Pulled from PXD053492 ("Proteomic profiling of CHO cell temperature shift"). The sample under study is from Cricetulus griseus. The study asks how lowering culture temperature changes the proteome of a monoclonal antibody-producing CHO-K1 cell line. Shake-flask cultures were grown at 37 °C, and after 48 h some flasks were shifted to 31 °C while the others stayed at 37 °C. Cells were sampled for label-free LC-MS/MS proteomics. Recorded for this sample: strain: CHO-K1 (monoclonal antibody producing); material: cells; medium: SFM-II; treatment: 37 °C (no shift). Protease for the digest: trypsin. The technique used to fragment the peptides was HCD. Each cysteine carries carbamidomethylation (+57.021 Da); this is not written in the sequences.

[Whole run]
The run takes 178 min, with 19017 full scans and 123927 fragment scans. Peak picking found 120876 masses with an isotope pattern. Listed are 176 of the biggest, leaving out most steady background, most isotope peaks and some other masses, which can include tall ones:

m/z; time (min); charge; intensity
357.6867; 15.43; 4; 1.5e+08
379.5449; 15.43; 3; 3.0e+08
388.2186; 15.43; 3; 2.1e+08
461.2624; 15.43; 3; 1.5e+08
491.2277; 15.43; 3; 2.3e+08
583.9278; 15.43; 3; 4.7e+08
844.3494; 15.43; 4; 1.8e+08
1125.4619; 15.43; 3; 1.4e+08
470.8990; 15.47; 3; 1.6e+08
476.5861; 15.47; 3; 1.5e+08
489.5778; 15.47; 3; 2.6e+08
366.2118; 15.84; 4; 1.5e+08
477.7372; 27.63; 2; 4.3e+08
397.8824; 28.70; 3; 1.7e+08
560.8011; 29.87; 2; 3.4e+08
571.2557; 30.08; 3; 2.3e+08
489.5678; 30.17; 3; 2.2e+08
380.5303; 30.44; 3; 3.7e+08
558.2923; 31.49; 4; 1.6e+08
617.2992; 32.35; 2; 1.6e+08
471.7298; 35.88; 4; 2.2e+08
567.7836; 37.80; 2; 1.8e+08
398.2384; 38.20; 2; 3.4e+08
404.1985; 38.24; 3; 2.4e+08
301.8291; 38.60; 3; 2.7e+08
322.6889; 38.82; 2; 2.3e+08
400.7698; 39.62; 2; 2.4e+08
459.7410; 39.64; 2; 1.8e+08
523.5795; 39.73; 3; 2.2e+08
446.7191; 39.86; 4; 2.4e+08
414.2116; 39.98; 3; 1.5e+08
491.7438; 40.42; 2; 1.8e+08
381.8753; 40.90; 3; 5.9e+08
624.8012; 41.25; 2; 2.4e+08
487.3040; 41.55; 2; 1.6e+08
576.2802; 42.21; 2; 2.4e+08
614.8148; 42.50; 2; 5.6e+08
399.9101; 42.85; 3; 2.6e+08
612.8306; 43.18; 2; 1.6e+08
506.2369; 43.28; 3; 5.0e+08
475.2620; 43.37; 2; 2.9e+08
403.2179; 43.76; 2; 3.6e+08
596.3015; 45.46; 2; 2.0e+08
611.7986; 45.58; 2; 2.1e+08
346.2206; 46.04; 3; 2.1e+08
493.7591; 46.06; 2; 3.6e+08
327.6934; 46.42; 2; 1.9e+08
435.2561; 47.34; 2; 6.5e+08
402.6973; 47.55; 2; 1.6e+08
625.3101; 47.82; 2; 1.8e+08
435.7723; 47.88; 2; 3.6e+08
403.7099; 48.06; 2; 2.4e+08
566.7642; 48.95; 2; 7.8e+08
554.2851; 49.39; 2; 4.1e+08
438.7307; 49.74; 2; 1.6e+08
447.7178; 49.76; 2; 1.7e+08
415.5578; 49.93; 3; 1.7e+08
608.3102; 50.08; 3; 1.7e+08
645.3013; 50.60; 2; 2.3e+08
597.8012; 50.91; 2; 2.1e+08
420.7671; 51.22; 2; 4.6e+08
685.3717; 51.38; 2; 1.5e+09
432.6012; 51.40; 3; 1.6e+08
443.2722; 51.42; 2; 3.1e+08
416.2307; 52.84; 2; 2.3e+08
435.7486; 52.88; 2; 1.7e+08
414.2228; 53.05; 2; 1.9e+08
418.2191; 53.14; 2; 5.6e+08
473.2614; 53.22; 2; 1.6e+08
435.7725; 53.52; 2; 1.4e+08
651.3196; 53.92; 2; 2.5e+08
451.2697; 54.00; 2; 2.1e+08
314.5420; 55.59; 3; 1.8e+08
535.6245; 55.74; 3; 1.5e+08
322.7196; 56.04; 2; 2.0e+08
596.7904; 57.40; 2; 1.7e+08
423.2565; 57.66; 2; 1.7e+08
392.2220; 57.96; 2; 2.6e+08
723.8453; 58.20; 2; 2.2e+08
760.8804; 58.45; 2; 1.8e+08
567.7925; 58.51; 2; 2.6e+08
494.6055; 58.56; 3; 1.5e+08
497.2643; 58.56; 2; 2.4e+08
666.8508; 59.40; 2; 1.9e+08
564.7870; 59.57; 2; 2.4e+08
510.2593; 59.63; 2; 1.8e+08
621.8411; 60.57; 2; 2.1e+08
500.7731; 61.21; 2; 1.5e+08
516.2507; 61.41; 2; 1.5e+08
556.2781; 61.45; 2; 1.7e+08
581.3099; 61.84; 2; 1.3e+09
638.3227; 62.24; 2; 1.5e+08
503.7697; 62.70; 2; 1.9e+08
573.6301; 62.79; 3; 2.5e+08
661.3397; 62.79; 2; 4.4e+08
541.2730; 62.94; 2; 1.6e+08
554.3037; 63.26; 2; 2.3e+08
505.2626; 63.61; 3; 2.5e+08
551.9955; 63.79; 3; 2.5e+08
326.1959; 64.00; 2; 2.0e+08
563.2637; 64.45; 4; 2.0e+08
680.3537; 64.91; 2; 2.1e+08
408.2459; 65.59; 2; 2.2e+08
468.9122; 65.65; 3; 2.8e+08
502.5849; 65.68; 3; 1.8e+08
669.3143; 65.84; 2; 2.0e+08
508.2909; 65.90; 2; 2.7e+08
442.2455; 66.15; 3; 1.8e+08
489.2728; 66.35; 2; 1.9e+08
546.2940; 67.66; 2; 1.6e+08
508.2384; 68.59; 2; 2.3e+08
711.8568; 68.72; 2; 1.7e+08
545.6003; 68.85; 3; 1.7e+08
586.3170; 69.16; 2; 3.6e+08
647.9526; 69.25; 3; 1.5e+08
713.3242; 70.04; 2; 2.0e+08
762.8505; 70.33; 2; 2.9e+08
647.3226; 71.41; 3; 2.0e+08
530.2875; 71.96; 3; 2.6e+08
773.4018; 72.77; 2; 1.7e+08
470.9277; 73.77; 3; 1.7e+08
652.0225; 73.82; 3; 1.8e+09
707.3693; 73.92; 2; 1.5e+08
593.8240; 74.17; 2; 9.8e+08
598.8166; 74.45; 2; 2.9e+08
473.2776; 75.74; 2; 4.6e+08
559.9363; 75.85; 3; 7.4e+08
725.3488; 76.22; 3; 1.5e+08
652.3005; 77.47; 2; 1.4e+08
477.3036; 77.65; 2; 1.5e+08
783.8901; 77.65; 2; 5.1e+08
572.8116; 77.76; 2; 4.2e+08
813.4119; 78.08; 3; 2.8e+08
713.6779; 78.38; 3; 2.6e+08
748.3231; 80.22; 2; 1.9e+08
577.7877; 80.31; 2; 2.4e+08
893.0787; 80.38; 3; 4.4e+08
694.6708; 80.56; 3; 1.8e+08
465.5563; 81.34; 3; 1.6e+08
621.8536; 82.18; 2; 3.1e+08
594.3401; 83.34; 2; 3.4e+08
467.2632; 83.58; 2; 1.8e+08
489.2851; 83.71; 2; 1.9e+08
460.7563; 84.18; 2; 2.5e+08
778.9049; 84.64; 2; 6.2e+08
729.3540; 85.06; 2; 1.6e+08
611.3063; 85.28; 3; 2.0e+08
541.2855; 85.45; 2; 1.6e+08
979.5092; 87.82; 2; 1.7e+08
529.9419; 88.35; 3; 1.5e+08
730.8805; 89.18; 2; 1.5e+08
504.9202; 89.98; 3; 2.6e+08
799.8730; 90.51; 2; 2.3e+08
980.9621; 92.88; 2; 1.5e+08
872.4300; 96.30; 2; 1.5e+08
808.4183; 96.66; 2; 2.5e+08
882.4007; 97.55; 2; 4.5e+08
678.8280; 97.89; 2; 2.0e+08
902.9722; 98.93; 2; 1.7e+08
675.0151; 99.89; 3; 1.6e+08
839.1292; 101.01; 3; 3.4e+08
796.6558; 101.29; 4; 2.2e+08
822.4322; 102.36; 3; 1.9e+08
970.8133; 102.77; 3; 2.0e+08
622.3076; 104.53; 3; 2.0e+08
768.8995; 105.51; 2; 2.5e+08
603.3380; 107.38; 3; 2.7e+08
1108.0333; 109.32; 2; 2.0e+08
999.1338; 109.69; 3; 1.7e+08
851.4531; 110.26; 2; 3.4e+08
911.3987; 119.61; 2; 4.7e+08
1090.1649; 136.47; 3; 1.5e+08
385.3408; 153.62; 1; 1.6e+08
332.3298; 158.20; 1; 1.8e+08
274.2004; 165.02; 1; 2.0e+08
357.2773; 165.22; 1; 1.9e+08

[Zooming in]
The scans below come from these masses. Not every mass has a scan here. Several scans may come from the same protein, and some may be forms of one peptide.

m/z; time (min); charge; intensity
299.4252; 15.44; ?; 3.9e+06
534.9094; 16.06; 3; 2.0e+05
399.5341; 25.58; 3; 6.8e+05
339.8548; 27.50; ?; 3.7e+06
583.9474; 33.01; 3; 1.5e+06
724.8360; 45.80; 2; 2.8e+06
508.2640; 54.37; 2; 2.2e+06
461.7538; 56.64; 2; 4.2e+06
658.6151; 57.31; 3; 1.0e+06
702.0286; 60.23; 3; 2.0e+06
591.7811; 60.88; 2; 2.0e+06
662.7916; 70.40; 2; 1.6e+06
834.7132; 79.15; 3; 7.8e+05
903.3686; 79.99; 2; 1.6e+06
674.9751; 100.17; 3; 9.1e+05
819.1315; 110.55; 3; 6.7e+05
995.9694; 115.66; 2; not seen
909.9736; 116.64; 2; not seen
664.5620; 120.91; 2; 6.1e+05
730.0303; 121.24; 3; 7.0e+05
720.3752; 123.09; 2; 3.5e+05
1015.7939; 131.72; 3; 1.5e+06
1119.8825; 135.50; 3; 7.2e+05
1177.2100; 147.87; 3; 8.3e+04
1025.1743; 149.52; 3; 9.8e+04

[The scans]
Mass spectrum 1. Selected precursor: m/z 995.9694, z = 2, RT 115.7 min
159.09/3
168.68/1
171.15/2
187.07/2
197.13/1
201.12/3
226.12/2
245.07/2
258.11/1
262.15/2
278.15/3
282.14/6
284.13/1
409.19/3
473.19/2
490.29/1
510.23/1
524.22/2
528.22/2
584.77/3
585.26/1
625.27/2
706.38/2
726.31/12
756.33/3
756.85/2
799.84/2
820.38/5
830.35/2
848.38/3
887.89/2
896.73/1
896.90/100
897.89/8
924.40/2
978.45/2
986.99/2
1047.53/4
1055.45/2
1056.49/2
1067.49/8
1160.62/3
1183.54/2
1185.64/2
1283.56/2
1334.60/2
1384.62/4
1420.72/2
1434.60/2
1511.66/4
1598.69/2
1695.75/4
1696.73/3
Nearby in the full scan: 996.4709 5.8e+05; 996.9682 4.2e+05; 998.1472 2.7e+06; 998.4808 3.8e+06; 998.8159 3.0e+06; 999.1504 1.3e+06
Putative IDs:
  VVPPSPMTDPTMLTDMMK 0.99
Peak assignments: 171.15 = a_2, 197.13 = int(VP), 278.15 = y_2, 282.14 = int(PPS), 409.19 = y_3, 524.22 = y_4, 625.27 = y_5, 756.33 = y_13++, 799.84 = y_14++, 848.38 = y_15++, 887.89 = y_16-H2O++, 896.90 = y_16++, 1067.49 = y_9, 1283.56 = y_11, 1511.66 = y_13, 1598.69 = y_14, 1695.75 = y_15

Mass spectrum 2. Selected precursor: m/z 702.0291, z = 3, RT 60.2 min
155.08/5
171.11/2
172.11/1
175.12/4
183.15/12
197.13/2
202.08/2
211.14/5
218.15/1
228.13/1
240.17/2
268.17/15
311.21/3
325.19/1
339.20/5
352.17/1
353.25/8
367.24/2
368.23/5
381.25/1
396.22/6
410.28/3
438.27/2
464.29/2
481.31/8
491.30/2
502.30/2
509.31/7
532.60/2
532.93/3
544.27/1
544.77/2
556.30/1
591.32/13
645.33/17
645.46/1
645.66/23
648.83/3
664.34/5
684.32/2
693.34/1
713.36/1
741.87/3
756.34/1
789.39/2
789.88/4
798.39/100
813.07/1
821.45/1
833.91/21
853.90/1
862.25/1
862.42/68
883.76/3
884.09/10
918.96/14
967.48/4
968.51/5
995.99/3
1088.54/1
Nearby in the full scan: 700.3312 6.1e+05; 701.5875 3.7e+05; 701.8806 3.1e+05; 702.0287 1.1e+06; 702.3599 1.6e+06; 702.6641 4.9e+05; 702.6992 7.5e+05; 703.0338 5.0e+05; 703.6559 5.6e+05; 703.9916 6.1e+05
Putative IDs:
  LGPLGAP(ox)GEDGRP(ox)GPP(ox)GSVGIR 0.65
Peak assignments: 155.08 = int(GP), 171.11 = b_2, 175.12 = y_1, 183.15 = int(PL-CO), 211.14 = int(PL), 240.17 = a_3, 268.17 = b_3, 325.19 = int(GPLG), 339.20 = int(PLGA), 353.25 = a_4, 381.25 = b_4, 410.28 = a_5, 438.27 = b_5, 481.31 = a_6, 491.30 = b_6-H2O, 509.31 = b_6, 591.32 = y_12++, 645.33 = y_20+++, 645.66 = y_20+++ isotope, 648.83 = y_13++, 664.34 = y_21+++, 693.34 = b_15-H2O++, 713.36 = y_14++, 741.87 = y_15++, 789.39 = y_16-H2O++, 789.88 = y_16-NH3++, 798.39 = y_16++, 833.91 = y_17++, 853.90 = y_18-NH3++, 862.42 = y_18++, 918.96 = y_19++, 967.48 = y_20++, 968.51 = y_10, 995.99 = y_21++

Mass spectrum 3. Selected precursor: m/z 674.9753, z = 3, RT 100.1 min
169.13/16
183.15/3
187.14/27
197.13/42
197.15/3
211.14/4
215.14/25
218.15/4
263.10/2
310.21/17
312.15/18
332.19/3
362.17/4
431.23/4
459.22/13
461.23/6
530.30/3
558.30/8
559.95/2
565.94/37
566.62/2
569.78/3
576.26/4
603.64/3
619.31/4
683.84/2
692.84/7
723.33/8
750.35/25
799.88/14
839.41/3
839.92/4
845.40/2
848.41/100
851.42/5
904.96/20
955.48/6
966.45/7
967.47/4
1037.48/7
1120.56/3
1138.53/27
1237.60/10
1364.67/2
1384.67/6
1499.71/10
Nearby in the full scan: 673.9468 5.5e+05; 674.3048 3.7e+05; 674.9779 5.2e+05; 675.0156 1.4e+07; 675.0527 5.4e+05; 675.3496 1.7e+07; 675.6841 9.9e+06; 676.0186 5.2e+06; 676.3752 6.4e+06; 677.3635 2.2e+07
Putative IDs:
  VVPPSPM(ox)TDPTM(ox)LTDMMK 0.15
  VVPPSPM(ox)TDPTMLTDM(ox)MK 0.15
  VVPPSPM(ox)TDPTMLTDMM(ox)K 0.10
  VVPPSPMTDPTM(ox)LTDM(ox)MK 0.05
Positional isomers that this scan does not fully resolve.
Peak assignments (best match): 1037.48 = b_10, 1120.56 = b_11-H2O, 1138.53 = b_11, 1499.71 = b_14
Probable second peptide in the scan: ITLPVDFVTADKFDENAK, 3+, precursor 675.01. Ions: 215.14 = b_2, 218.15 = y_2, 332.19 = y_3, 461.23 = y_4, 576.26 = y_5, 723.33 = y_6, 851.42 = y_7, 966.45 = y_8, 1237.60 = y_11, 1384.67 = y_12

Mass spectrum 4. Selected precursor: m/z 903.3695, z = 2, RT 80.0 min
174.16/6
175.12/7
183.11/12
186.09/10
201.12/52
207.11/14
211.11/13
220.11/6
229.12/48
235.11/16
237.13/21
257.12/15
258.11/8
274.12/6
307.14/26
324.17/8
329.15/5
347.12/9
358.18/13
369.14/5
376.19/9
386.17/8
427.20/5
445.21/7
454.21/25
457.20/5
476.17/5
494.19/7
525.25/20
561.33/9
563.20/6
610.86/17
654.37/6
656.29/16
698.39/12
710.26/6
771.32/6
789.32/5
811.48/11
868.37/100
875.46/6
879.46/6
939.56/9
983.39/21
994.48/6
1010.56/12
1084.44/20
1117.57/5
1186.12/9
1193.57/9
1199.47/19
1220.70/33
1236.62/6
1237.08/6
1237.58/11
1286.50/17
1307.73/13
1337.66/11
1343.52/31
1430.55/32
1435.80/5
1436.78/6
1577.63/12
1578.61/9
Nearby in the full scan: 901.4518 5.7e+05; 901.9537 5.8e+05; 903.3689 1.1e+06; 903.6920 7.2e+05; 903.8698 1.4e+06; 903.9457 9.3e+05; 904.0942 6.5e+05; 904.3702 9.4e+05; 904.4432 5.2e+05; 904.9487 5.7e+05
Putative IDs:
  EVFSGSDTDPDMAFCK 0.99
Peak assignments: 201.12 = a_2, 207.11 = int(FS-CO), 211.11 = b_2-H2O, 229.12 = b_2, 235.11 = int(FS), 307.14 = y_2, 347.12 = int(SGSD), 358.18 = b_3-H2O, 376.19 = b_3, 445.21 = b_4-H2O, 454.21 = y_3, 525.25 = y_4, 656.29 = y_5, 771.32 = y_6, 789.32 = y_14++, 868.37 = y_7, 983.39 = y_8, 1084.44 = y_9, 1199.47 = y_10, 1286.50 = y_11, 1343.52 = y_12, 1430.55 = y_13, 1577.63 = y_14
Probable second peptide in the scan: AGQEAQEEAVEVHGEGQIGEQQSPLAQLHTTLAR, 4+, precursor 903.70. Ions: 175.12 = y_1, 257.12 = b_3, 386.17 = b_4, 457.20 = b_5, 561.33 = y_5, 698.39 = y_6, 811.48 = y_7, 1220.70 = y_11, 1307.73 = y_12, 1435.80 = y_13

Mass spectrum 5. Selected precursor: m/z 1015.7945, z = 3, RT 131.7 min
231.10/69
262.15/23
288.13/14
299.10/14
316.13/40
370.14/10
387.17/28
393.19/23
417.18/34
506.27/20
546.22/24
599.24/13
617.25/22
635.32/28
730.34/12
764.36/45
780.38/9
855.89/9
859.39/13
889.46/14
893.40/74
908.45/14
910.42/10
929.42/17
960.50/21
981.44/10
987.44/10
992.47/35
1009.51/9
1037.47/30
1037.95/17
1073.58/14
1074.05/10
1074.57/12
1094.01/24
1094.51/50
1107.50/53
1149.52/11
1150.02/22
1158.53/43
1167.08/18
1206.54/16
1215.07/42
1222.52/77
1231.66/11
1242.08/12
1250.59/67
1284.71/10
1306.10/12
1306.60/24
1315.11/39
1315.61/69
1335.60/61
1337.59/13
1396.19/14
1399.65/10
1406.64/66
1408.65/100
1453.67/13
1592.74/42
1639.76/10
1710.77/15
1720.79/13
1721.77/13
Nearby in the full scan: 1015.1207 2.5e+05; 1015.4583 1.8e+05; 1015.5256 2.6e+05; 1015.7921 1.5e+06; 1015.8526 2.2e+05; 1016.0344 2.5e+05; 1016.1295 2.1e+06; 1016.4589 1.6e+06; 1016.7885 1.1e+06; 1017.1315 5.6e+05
Putative IDs:
  TEWEALELTDHQWALDDVEEELMSR 0.99
Peak assignments: 231.10 = b_2, 262.15 = y_2, 288.13 = int(EW-CO), 316.13 = int(EW), 387.17 = int(WEA), 393.19 = y_3, 417.18 = b_3, 506.27 = y_4, 546.22 = b_4, 599.24 = b_5-H2O, 617.25 = b_5, 635.32 = y_5, 730.34 = b_6, 764.36 = y_6, 855.89 = b_14++, 859.39 = b_7, 893.40 = y_7, 929.42 = y_15++, 992.47 = y_8, 1037.47 = y_17++, 1094.01 = y_18++, 1094.51 = y_18++ isotope, 1107.50 = y_9, 1149.52 = y_19-H2O++, 1150.02 = y_19-NH3++, 1158.53 = y_19++, 1206.54 = y_20-NH3++, 1215.07 = y_20++, 1222.52 = y_10, 1242.08 = y_21-NH3++, 1250.59 = y_21++, 1306.10 = y_22-H2O++, 1306.60 = y_22-NH3++, 1315.11 = y_22++, 1315.61 = y_22++ isotope, 1335.60 = y_11, 1399.65 = y_23-NH3++, 1406.64 = y_12, 1453.67 = b_12, 1592.74 = y_13, 1710.77 = b_14, 1720.79 = y_14

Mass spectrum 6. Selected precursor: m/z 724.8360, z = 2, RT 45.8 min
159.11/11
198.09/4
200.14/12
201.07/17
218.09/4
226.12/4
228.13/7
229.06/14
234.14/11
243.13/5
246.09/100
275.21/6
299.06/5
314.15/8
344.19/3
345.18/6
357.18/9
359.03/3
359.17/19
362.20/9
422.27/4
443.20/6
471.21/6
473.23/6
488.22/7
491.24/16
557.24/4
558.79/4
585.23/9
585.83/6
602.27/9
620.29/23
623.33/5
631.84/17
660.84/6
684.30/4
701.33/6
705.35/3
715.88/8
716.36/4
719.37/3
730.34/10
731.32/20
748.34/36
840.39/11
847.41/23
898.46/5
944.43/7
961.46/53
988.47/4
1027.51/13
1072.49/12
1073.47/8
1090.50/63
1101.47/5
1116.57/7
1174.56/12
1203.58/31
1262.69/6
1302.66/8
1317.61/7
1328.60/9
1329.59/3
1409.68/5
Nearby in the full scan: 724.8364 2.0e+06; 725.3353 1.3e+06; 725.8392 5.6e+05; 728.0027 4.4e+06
Putative IDs:
  MNIENVQEEQSK 0.99
Peak assignments: 200.14 = int(NI-CO), 218.09 = a_2, 228.13 = int(NI), 229.06 = b_2-NH3, 234.14 = y_2, 243.13 = int(IE), 246.09 = b_2, 344.19 = y_3-H2O, 345.18 = y_3-NH3, 357.18 = int(NIE), 359.17 = b_3, 362.20 = y_3, 473.23 = y_4-H2O, 488.22 = b_4, 491.24 = y_4, 585.23 = b_5-NH3, 620.29 = y_5, 684.30 = b_6-NH3, 701.33 = b_6, 730.34 = y_6-H2O, 731.32 = y_6-NH3, 748.34 = y_6, 847.41 = y_7, 944.43 = y_8-NH3, 961.46 = y_8, 1072.49 = y_9-H2O, 1073.47 = y_9-NH3, 1090.50 = y_9, 1203.58 = y_10, 1317.61 = y_11

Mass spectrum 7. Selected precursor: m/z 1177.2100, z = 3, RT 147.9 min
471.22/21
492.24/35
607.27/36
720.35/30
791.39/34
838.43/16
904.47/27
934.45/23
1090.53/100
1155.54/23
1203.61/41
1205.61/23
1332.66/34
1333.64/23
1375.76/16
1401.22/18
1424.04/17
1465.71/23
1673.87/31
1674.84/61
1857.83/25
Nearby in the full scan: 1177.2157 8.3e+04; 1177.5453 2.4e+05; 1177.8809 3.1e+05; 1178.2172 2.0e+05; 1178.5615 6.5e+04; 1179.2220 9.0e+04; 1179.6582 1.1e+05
Putative IDs:
  LTEADLQYGYGGVDMNEPLMEIGELALDMWR 0.90
Peak assignments: 492.24 = y_3, 607.27 = y_4, 720.35 = y_5, 791.39 = y_6, 904.47 = y_7, 934.45 = b_8, 1090.53 = y_9, 1203.61 = y_10, 1332.66 = y_11

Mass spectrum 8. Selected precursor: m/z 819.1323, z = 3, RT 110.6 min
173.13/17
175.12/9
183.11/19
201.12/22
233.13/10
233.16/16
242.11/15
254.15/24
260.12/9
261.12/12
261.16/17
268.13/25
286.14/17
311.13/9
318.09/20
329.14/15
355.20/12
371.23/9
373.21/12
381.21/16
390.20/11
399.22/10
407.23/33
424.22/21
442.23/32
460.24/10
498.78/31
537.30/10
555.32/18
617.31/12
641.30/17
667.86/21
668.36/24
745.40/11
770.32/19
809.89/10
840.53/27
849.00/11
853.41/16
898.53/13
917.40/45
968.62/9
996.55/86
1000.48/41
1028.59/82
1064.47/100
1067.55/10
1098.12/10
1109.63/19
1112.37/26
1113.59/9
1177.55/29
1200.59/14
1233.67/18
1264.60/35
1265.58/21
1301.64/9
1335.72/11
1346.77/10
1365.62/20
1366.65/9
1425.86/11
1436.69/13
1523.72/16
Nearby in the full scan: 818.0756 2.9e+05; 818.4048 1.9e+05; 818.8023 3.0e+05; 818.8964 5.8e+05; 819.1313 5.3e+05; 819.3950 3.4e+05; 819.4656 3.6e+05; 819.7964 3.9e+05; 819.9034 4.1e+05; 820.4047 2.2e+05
Putative IDs:
  FLEVIKPFCVILPEIQKPER 0.90
Peak assignments: 175.12 = y_1, 233.16 = a_2, 261.16 = b_2, 390.20 = b_3, 498.78 = y_8++, 555.32 = y_9++, 996.55 = y_8, 1098.12 = y_18++, 1109.63 = y_9, 1233.67 = b_10
Probable second peptide in the scan: ISATSIFFESM(ox)PYK, 2+, precursor 818.90. Ions: 201.12 = b_2, 373.21 = b_4, 407.23 = y_3, 460.24 = b_5, 641.30 = y_5, 917.40 = y_7, 1064.47 = y_8, 1177.55 = y_9, 1264.60 = y_10

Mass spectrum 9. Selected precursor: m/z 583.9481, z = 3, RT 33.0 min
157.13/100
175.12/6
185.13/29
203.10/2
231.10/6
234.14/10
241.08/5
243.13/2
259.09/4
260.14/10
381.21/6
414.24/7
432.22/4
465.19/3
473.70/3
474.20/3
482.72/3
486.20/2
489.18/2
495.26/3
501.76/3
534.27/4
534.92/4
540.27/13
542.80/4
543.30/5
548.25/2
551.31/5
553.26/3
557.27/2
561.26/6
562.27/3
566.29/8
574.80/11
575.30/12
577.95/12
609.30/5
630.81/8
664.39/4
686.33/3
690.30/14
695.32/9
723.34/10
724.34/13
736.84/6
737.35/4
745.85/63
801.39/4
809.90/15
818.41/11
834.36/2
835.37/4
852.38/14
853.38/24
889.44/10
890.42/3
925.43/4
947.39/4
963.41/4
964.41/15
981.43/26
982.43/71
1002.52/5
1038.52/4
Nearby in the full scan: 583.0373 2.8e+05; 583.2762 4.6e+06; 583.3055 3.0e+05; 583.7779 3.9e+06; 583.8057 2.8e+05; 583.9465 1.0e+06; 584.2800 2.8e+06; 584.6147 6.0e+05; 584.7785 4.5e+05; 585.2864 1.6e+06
Putative IDs:
  MKTEEELAKEEQER 0.99
Peak assignments: 175.12 = y_1, 260.14 = b_2, 432.22 = y_3, 489.18 = int(TEEE), 501.76 = y_8++, 540.27 = y_13+++, 557.27 = y_9-H2O++, 561.26 = y_4, 566.29 = y_9++, 577.95 = parent-H2O+++, 630.81 = y_10++, 686.33 = y_11-H2O++, 690.30 = y_5, 695.32 = y_11++, 736.84 = y_12-H2O++, 745.85 = y_12++, 801.39 = y_13-NH3++, 809.90 = y_13++, 818.41 = y_6, 889.44 = y_7, 1002.52 = y_8
Probable second peptide in the scan: AIEENNNFSK, 2+, precursor 583.28. Ions: 185.13 = b_2, 234.14 = y_2, 381.21 = y_3, 609.30 = y_5, 723.34 = y_6, 852.38 = y_7, 981.43 = y_8

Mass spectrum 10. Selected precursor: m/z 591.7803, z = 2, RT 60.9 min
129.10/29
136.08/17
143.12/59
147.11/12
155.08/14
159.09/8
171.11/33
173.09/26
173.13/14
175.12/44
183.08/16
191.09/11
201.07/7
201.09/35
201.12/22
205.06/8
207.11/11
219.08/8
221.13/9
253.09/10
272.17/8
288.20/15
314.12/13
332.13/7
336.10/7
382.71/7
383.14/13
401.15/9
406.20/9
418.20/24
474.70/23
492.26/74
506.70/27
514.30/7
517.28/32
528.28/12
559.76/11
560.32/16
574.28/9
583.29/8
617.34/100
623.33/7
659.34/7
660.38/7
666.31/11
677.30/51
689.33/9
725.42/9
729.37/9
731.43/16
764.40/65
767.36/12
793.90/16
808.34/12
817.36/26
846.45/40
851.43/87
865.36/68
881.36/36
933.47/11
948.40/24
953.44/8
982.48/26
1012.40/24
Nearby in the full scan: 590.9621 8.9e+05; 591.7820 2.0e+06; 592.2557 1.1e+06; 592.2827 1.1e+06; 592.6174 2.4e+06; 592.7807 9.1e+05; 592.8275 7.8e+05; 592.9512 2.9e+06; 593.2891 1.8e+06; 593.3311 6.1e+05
Putative IDs:
  EAMSFGGQSLR 0.99
Peak assignments: 173.09 = a_2, 175.12 = y_1, 183.08 = b_2-H2O, 201.09 = b_2, 288.20 = y_2, 314.12 = b_3-H2O, 332.13 = b_3, 382.71 = y_7++, 401.15 = b_4-H2O, 617.34 = y_6, 764.40 = y_7, 851.43 = y_8, 982.48 = y_9
Probable second peptide in the scan: GLM(ox)GMCVNER, 2+, precursor 591.75. Ions: 171.11 = b_2, 418.20 = y_3, 677.30 = y_5, 808.34 = y_6, 865.36 = y_7, 1012.40 = y_8

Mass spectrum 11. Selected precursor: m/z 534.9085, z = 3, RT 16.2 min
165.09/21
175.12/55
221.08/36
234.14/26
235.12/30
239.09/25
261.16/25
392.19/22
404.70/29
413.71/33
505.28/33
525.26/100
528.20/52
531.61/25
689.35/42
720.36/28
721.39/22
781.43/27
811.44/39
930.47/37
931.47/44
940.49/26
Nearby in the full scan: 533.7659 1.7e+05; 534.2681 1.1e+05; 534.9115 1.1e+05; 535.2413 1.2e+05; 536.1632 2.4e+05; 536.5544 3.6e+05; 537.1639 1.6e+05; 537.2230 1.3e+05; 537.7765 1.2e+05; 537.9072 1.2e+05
Putative IDs:
  STHSDPNGSSQIMNK 0.90
Peak assignments: 261.16 = y_2, 392.19 = y_3, 505.28 = y_4, 528.20 = b_5, 720.36 = y_6

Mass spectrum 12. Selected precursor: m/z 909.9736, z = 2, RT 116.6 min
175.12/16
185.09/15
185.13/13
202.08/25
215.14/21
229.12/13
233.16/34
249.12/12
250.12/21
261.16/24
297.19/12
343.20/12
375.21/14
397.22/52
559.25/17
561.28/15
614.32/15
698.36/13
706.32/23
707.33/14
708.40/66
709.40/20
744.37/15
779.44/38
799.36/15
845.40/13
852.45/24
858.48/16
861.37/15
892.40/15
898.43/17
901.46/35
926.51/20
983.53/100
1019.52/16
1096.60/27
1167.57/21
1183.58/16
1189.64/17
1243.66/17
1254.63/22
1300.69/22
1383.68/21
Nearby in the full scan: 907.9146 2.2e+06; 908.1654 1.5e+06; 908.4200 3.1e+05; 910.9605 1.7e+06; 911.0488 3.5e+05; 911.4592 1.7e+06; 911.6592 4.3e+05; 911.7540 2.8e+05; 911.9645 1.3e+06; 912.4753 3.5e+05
Putative IDs:
  FLNSGGFIGFAPTIHQI 0.99
Peak assignments: 215.14 = int(TI), 233.16 = a_2, 261.16 = b_2, 375.21 = b_3, 397.22 = y_3, 559.25 = b_6-NH3, 706.32 = b_7-NH3, 708.40 = y_6, 779.44 = y_7, 901.46 = parent-NH3++, 926.51 = y_8, 983.53 = y_9, 1096.60 = y_10, 1243.66 = y_11, 1300.69 = y_12

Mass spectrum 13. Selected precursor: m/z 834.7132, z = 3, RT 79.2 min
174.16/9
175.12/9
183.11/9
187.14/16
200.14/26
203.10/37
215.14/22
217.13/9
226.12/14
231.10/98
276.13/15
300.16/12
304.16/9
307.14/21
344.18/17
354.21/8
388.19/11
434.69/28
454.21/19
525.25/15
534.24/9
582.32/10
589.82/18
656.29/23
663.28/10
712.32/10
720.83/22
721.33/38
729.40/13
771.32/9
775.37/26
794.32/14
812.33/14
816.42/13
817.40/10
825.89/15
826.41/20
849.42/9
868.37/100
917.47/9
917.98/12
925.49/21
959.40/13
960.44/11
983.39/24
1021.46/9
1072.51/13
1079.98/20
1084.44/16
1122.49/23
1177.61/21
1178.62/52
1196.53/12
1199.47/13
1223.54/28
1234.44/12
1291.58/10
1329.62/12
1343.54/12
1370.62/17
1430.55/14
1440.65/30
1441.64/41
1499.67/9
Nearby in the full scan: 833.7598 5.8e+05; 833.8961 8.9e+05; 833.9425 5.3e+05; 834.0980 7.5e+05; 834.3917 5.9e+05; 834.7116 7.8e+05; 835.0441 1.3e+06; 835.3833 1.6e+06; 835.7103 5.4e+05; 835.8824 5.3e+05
Compared with scan 4, this peptide measures about 696.39 Da heavier. Recurring here: that scan's y_4, y_5, y_6, y_7, y_8, y_9, y_10 and y_13. Moved by the same mass: that scan's b_2 to 925.49 (b_8 here).
Putative IDs:
  TELPQKEVFSGSDTDPDMAFCK 0.90
Peak assignments: 203.10 = a_2, 231.10 = b_2, 307.14 = y_2, 344.18 = b_3, 354.21 = int(PQK), 434.69 = y_7++, 454.21 = y_3, 525.25 = y_4, 656.29 = y_5, 729.40 = int(PQKEVF), 771.32 = y_6, 868.37 = y_7, 925.49 = b_8, 983.39 = y_8, 1079.98 = y_19++, 1084.44 = y_9, 1199.47 = y_10, 1430.55 = y_13

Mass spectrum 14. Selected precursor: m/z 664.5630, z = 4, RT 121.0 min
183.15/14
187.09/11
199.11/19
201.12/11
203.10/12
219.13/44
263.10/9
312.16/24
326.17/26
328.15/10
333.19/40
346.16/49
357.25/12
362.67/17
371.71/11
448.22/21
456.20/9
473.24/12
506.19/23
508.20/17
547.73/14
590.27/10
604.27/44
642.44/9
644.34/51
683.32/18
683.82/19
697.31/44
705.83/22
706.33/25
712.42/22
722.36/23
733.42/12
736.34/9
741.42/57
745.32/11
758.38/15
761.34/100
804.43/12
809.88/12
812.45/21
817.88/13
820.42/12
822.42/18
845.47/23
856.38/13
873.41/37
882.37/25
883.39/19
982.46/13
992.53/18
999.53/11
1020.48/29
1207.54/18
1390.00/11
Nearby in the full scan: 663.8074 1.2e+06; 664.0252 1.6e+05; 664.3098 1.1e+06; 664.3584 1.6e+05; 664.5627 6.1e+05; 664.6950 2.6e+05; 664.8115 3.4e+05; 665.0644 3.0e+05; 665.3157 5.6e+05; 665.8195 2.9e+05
Putative IDs:
  YDTDHLHPDLWQIFDNPVDWK picked at isotope +1 0.99
Peak assignments: 263.10 = int(FD), 312.16 = int(PVD), 326.17 = int(PDL), 333.19 = y_2, 448.22 = y_3, 547.73 = b_9++, 604.27 = b_10++, 644.34 = y_5, 697.31 = b_11++, 736.34 = b_18+++, 745.32 = b_6, 758.38 = y_6, 761.34 = b_12++, 817.88 = b_13++, 856.38 = y_7-NH3, 873.41 = y_7, 882.37 = b_7, 1020.48 = y_8, 1207.54 = b_10

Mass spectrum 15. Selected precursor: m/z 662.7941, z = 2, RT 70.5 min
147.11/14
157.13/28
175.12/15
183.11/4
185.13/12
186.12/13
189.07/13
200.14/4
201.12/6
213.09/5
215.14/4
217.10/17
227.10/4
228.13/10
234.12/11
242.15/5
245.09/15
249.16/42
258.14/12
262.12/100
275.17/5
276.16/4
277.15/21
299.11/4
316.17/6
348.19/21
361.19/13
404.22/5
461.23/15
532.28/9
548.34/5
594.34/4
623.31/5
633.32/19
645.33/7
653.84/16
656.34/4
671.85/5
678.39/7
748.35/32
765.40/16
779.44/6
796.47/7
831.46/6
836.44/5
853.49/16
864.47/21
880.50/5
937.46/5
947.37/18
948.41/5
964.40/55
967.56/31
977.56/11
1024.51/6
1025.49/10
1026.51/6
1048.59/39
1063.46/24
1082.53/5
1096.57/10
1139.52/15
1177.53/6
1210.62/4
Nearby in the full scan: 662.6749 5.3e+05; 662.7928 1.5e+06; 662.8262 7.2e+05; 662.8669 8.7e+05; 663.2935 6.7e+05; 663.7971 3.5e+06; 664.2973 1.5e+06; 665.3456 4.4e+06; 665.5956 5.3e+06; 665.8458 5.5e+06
Putative IDs: unassigned

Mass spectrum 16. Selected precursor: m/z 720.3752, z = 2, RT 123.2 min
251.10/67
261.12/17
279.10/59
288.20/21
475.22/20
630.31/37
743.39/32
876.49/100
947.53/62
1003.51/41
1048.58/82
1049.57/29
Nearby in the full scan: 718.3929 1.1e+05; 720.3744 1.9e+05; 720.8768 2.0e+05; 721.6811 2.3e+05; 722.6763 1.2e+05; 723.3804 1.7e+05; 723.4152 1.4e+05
Putative IDs:
  DYLTAGAEAFLLR 0.90
Peak assignments: 251.10 = a_2, 279.10 = b_2, 288.20 = y_2, 475.22 = b_4-H2O, 876.49 = y_8, 947.53 = y_9, 1048.58 = y_10

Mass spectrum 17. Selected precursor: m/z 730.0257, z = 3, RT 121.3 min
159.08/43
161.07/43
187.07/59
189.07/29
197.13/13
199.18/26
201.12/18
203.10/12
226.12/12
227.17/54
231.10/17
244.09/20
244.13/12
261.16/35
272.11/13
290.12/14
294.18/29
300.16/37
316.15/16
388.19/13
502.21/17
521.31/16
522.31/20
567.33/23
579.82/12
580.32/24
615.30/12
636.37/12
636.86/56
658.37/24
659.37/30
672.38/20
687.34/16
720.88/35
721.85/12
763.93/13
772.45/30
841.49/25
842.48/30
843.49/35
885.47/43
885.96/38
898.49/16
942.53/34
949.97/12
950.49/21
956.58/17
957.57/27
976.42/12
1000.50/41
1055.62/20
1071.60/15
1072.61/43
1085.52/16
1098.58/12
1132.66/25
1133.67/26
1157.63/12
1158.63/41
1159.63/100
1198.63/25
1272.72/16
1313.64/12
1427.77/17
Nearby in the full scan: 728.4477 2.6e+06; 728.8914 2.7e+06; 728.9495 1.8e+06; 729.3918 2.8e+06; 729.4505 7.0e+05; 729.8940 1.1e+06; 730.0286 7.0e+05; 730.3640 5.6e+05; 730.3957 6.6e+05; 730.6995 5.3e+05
Putative IDs:
  GMTENEVEDKLTSFITVFK 0.90
Peak assignments: 161.07 = a_2, 189.07 = b_2, 197.13 = y_3++, 272.11 = b_3-H2O, 290.12 = b_3, 294.18 = y_2, 763.93 = y_13++, 841.49 = y_7, 885.47 = y_15++, 942.53 = y_8, 1000.50 = y_17++, 1055.62 = y_9, 1427.77 = y_12
Probable second peptide in the scan: DALSDLALHFLNK, 2+, precursor 728.89. Ions: 187.07 = b_2, 261.16 = y_2, 300.16 = b_3, 521.31 = y_4, 615.30 = b_6, 842.48 = y_7, 1157.63 = y_10

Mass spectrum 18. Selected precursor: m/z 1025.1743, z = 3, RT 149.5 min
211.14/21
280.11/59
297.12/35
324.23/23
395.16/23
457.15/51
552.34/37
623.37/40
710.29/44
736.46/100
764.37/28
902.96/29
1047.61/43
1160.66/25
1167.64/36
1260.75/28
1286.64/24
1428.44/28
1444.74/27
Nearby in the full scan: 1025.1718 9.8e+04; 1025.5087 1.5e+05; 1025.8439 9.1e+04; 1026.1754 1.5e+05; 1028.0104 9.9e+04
Putative IDs:
  LPIIDLAPVDIGNTDQEFGIEIGPVCFM 0.90
Peak assignments: 211.14 = b_2, 297.12 = y_2, 324.23 = b_3, 457.15 = y_3, 552.34 = b_5, 623.37 = int(PIIDLA), 710.29 = y_6, 736.46 = b_7, 1047.61 = b_10, 1160.66 = b_11

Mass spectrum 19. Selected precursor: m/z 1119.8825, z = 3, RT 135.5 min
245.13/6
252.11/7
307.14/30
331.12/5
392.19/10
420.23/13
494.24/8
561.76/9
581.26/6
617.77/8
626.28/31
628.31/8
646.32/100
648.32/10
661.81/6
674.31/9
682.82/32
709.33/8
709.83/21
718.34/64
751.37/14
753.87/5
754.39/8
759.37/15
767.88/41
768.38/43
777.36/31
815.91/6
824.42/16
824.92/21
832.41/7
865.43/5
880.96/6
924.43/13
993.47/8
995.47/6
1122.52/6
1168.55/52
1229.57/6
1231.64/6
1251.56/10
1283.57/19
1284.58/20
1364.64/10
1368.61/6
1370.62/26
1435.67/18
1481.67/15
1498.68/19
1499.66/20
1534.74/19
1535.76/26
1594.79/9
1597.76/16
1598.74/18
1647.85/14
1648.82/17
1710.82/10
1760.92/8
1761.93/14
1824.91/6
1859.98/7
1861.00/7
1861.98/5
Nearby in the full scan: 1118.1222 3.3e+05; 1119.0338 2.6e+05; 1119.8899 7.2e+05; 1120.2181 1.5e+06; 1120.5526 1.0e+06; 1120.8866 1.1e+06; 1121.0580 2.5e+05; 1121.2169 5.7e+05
Putative IDs:
  NHELSGLNQEELAVLLVQSDPFFMPEICK 0.99
Peak assignments: 245.13 = int(PF), 252.11 = b_2, 307.14 = y_2, 331.12 = int(QSD), 392.19 = int(PFF), 420.23 = y_3, 494.24 = b_4, 561.76 = b_10++, 581.26 = b_5, 617.77 = b_11-NH3++, 626.28 = b_11++, 628.31 = y_5-H2O, 646.32 = y_5, 674.31 = b_12-NH3++, 682.82 = b_12++, 709.33 = b_13-H2O++, 709.83 = b_13-NH3++, 718.34 = b_13++, 751.37 = b_7, 767.88 = b_14++, 768.38 = b_14++ isotope, 777.36 = y_6, 815.91 = b_15-NH3++, 824.42 = b_15++, 824.92 = b_15++ isotope, 865.43 = b_8, 880.96 = b_16++, 924.43 = y_7, 993.47 = b_9, 1122.52 = b_10, 1168.55 = y_9, 1251.56 = b_11, 1283.57 = y_10, 1284.58 = y_10 isotope, 1364.64 = b_12, 1370.62 = y_11, 1435.67 = b_13, 1481.67 = y_12-NH3, 1498.68 = y_12, 1534.74 = b_14, 1535.76 = b_14 isotope, 1597.76 = y_13, 1647.85 = b_15, 1710.82 = y_14, 1760.92 = b_16, 1761.93 = b_16 isotope, 1859.98 = b_17

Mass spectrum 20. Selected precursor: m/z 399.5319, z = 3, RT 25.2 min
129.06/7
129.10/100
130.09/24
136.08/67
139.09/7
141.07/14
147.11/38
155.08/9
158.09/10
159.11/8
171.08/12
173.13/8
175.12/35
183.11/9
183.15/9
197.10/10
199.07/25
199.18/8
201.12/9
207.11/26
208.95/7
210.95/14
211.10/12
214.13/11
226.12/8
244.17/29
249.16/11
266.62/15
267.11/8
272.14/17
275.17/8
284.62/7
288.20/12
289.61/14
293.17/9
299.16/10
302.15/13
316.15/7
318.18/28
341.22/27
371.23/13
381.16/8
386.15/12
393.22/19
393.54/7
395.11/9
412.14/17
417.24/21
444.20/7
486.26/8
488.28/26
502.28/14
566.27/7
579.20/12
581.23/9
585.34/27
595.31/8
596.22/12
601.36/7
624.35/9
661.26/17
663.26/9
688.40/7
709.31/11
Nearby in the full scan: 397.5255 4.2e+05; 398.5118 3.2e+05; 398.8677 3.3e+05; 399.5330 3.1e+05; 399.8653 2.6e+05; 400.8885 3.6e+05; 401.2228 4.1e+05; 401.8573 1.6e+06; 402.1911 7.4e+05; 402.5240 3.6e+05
Putative IDs:
  CNHPSLAVGNK 0.99
Peak assignments: 129.10 = y_1-H2O, 130.09 = y_1-NH3, 147.11 = y_1, 289.61 = b_5-H2O++, 318.18 = y_3, 341.22 = int(LAVG), 371.23 = int(SLAV), 393.22 = y_8++, 395.11 = b_3-NH3, 412.14 = b_3, 417.24 = y_4, 488.28 = y_5, 579.20 = b_5-NH3, 596.22 = b_5, 601.36 = y_6, 688.40 = y_7, 709.31 = b_6

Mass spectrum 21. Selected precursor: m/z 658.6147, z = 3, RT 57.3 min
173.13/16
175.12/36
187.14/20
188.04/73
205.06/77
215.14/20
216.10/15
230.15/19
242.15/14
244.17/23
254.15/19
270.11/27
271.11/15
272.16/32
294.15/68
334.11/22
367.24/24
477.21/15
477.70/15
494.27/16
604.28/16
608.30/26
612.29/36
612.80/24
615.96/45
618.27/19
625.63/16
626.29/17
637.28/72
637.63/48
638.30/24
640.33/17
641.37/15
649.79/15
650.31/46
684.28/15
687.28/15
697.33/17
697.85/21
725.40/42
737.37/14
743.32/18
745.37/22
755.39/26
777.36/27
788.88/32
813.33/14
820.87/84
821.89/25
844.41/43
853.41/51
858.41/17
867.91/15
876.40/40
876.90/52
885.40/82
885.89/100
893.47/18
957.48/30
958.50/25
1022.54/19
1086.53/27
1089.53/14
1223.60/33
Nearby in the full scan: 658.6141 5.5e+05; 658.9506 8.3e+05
Putative IDs: no confident match

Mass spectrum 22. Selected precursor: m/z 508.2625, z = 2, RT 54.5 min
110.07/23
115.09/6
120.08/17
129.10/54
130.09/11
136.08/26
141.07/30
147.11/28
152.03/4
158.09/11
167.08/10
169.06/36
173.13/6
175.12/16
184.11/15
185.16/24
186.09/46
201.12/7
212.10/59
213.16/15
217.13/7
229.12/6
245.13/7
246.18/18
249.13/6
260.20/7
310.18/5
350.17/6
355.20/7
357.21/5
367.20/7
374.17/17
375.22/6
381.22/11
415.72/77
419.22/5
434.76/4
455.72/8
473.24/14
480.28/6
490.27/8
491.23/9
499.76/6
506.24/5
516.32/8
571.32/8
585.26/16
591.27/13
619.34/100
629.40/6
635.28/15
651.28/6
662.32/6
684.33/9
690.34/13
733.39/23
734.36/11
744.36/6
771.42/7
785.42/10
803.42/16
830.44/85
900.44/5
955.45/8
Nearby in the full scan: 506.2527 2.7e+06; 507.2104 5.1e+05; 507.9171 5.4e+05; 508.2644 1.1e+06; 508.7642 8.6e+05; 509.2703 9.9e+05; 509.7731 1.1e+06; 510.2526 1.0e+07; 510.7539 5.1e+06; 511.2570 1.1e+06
Putative IDs:
  ANPNPFEVK 0.99
Peak assignments: 120.08 = imm(F), 129.10 = y_1-H2O, 130.09 = y_1-NH3, 147.11 = y_1, 158.09 = a_2, 169.06 = b_2-NH3, 184.11 = int(NP-CO), 186.09 = b_2, 201.12 = int(EV-CO), 212.10 = int(NP), 217.13 = int(PF-CO), 229.12 = int(EV), 245.13 = int(PF), 246.18 = y_2, 310.18 = y_5++, 357.21 = y_3-H2O, 367.20 = y_6++, 374.17 = int(PFE), 375.22 = y_3, 415.72 = y_7++, 473.24 = int(PFEV), 585.26 = int(PNPFE), 619.34 = y_5, 684.33 = int(PNPFEV), 733.39 = y_6, 830.44 = y_7

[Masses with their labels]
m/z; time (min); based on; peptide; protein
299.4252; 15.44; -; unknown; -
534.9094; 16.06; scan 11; STHSDPNGSSQIMNK; Zc3hav1
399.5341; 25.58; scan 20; CNHPSLAVGNK; Nop14
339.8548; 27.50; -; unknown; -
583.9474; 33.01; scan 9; MKTEEELAKEEQER; Nop14
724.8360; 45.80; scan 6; MNIENVQEEQSK; Nop14
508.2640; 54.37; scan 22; ANPNPFEVK; Nop14
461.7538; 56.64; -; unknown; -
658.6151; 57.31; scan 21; unknown; -
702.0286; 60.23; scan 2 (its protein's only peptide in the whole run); LGPLGAP(ox)GEDGRP(ox)GPP(ox)GSVGIR (uncertain); Collagen alpha-2(V) chain isoform X2 (A0A8C2M1I7), if the peptide is right (rests on one peptide)
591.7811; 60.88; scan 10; EAMSFGGQSLR; Zc3hav1
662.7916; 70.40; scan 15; unknown; -
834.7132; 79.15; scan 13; TELPQKEVFSGSDTDPDMAFCK; procollagen-lysine 5-dioxygenase (A0A8C2MCH2)
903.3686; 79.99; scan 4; EVFSGSDTDPDMAFCK; procollagen-lysine 5-dioxygenase (A0A8C2MCH2)
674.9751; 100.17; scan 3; VVPPSPM(ox)TDPTM(ox)LTDMMK (only a guess); Emc3, if the peptide is right
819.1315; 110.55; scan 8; FLEVIKPFCVILPEIQKPER; Sec61a1
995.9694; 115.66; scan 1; VVPPSPMTDPTMLTDMMK; Emc3
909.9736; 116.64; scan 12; FLNSGGFIGFAPTIHQI; procollagen-lysine 5-dioxygenase (A0A8C2MCH2)
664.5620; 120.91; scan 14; YDTDHLHPDLWQIFDNPVDWK picked at isotope +1; procollagen-lysine 5-dioxygenase (A0A8C2MCH2)
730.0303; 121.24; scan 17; GMTENEVEDKLTSFITVFK; Cul2
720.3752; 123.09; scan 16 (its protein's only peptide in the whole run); DYLTAGAEAFLLR; ERCC4 (rests on one peptide)
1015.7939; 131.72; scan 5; TEWEALELTDHQWALDDVEEELMSR; Emc3
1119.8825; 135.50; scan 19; NHELSGLNQEELAVLLVQSDPFFMPEICK; Zc3hav1
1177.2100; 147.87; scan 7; LTEADLQYGYGGVDMNEPLMEIGELALDMWR; Cul2
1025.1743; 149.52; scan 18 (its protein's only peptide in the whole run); LPIIDLAPVDIGNTDQEFGIEIGPVCFM; Collagen alpha-2(V) chain isoform X2 (A0A8C2M1I7) (rests on one peptide)

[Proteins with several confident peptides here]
- Scans 1 and 5: 2 peptides of ER membrane protein complex subunit 3 (Emc3, G3GX34). These scans cover residues 95-112 and 220-244 of its 261 residues. Scan 3 may belong here too.
- Scans 4, 12, 13 and 14: 4 peptides of procollagen-lysine 5-dioxygenase (A0A8C2MCH2). These scans cover residues 167-183, 449-470 and 496-516 of its 713 residues.
- Scans 6, 9, 20 and 22: 4 peptides of Nucleolar protein 14 (Nop14, A0A9J7EZJ4). These scans cover residues 27-35, 270-283, 336-347 and 463-473 of its 863 residues.
- Scans 7 and 17: 2 peptides of Cullin-2 (Cul2, G3HT32). These scans cover residues 118-148 and 405-423 of its 745 residues.
- Scans 10, 11 and 19: 3 peptides of Zinc finger CCCH type, antiviral 1 (Zc3hav1, G3HH79). These scans cover residues 123-151, 465-479 and 502-512 of its 989 residues.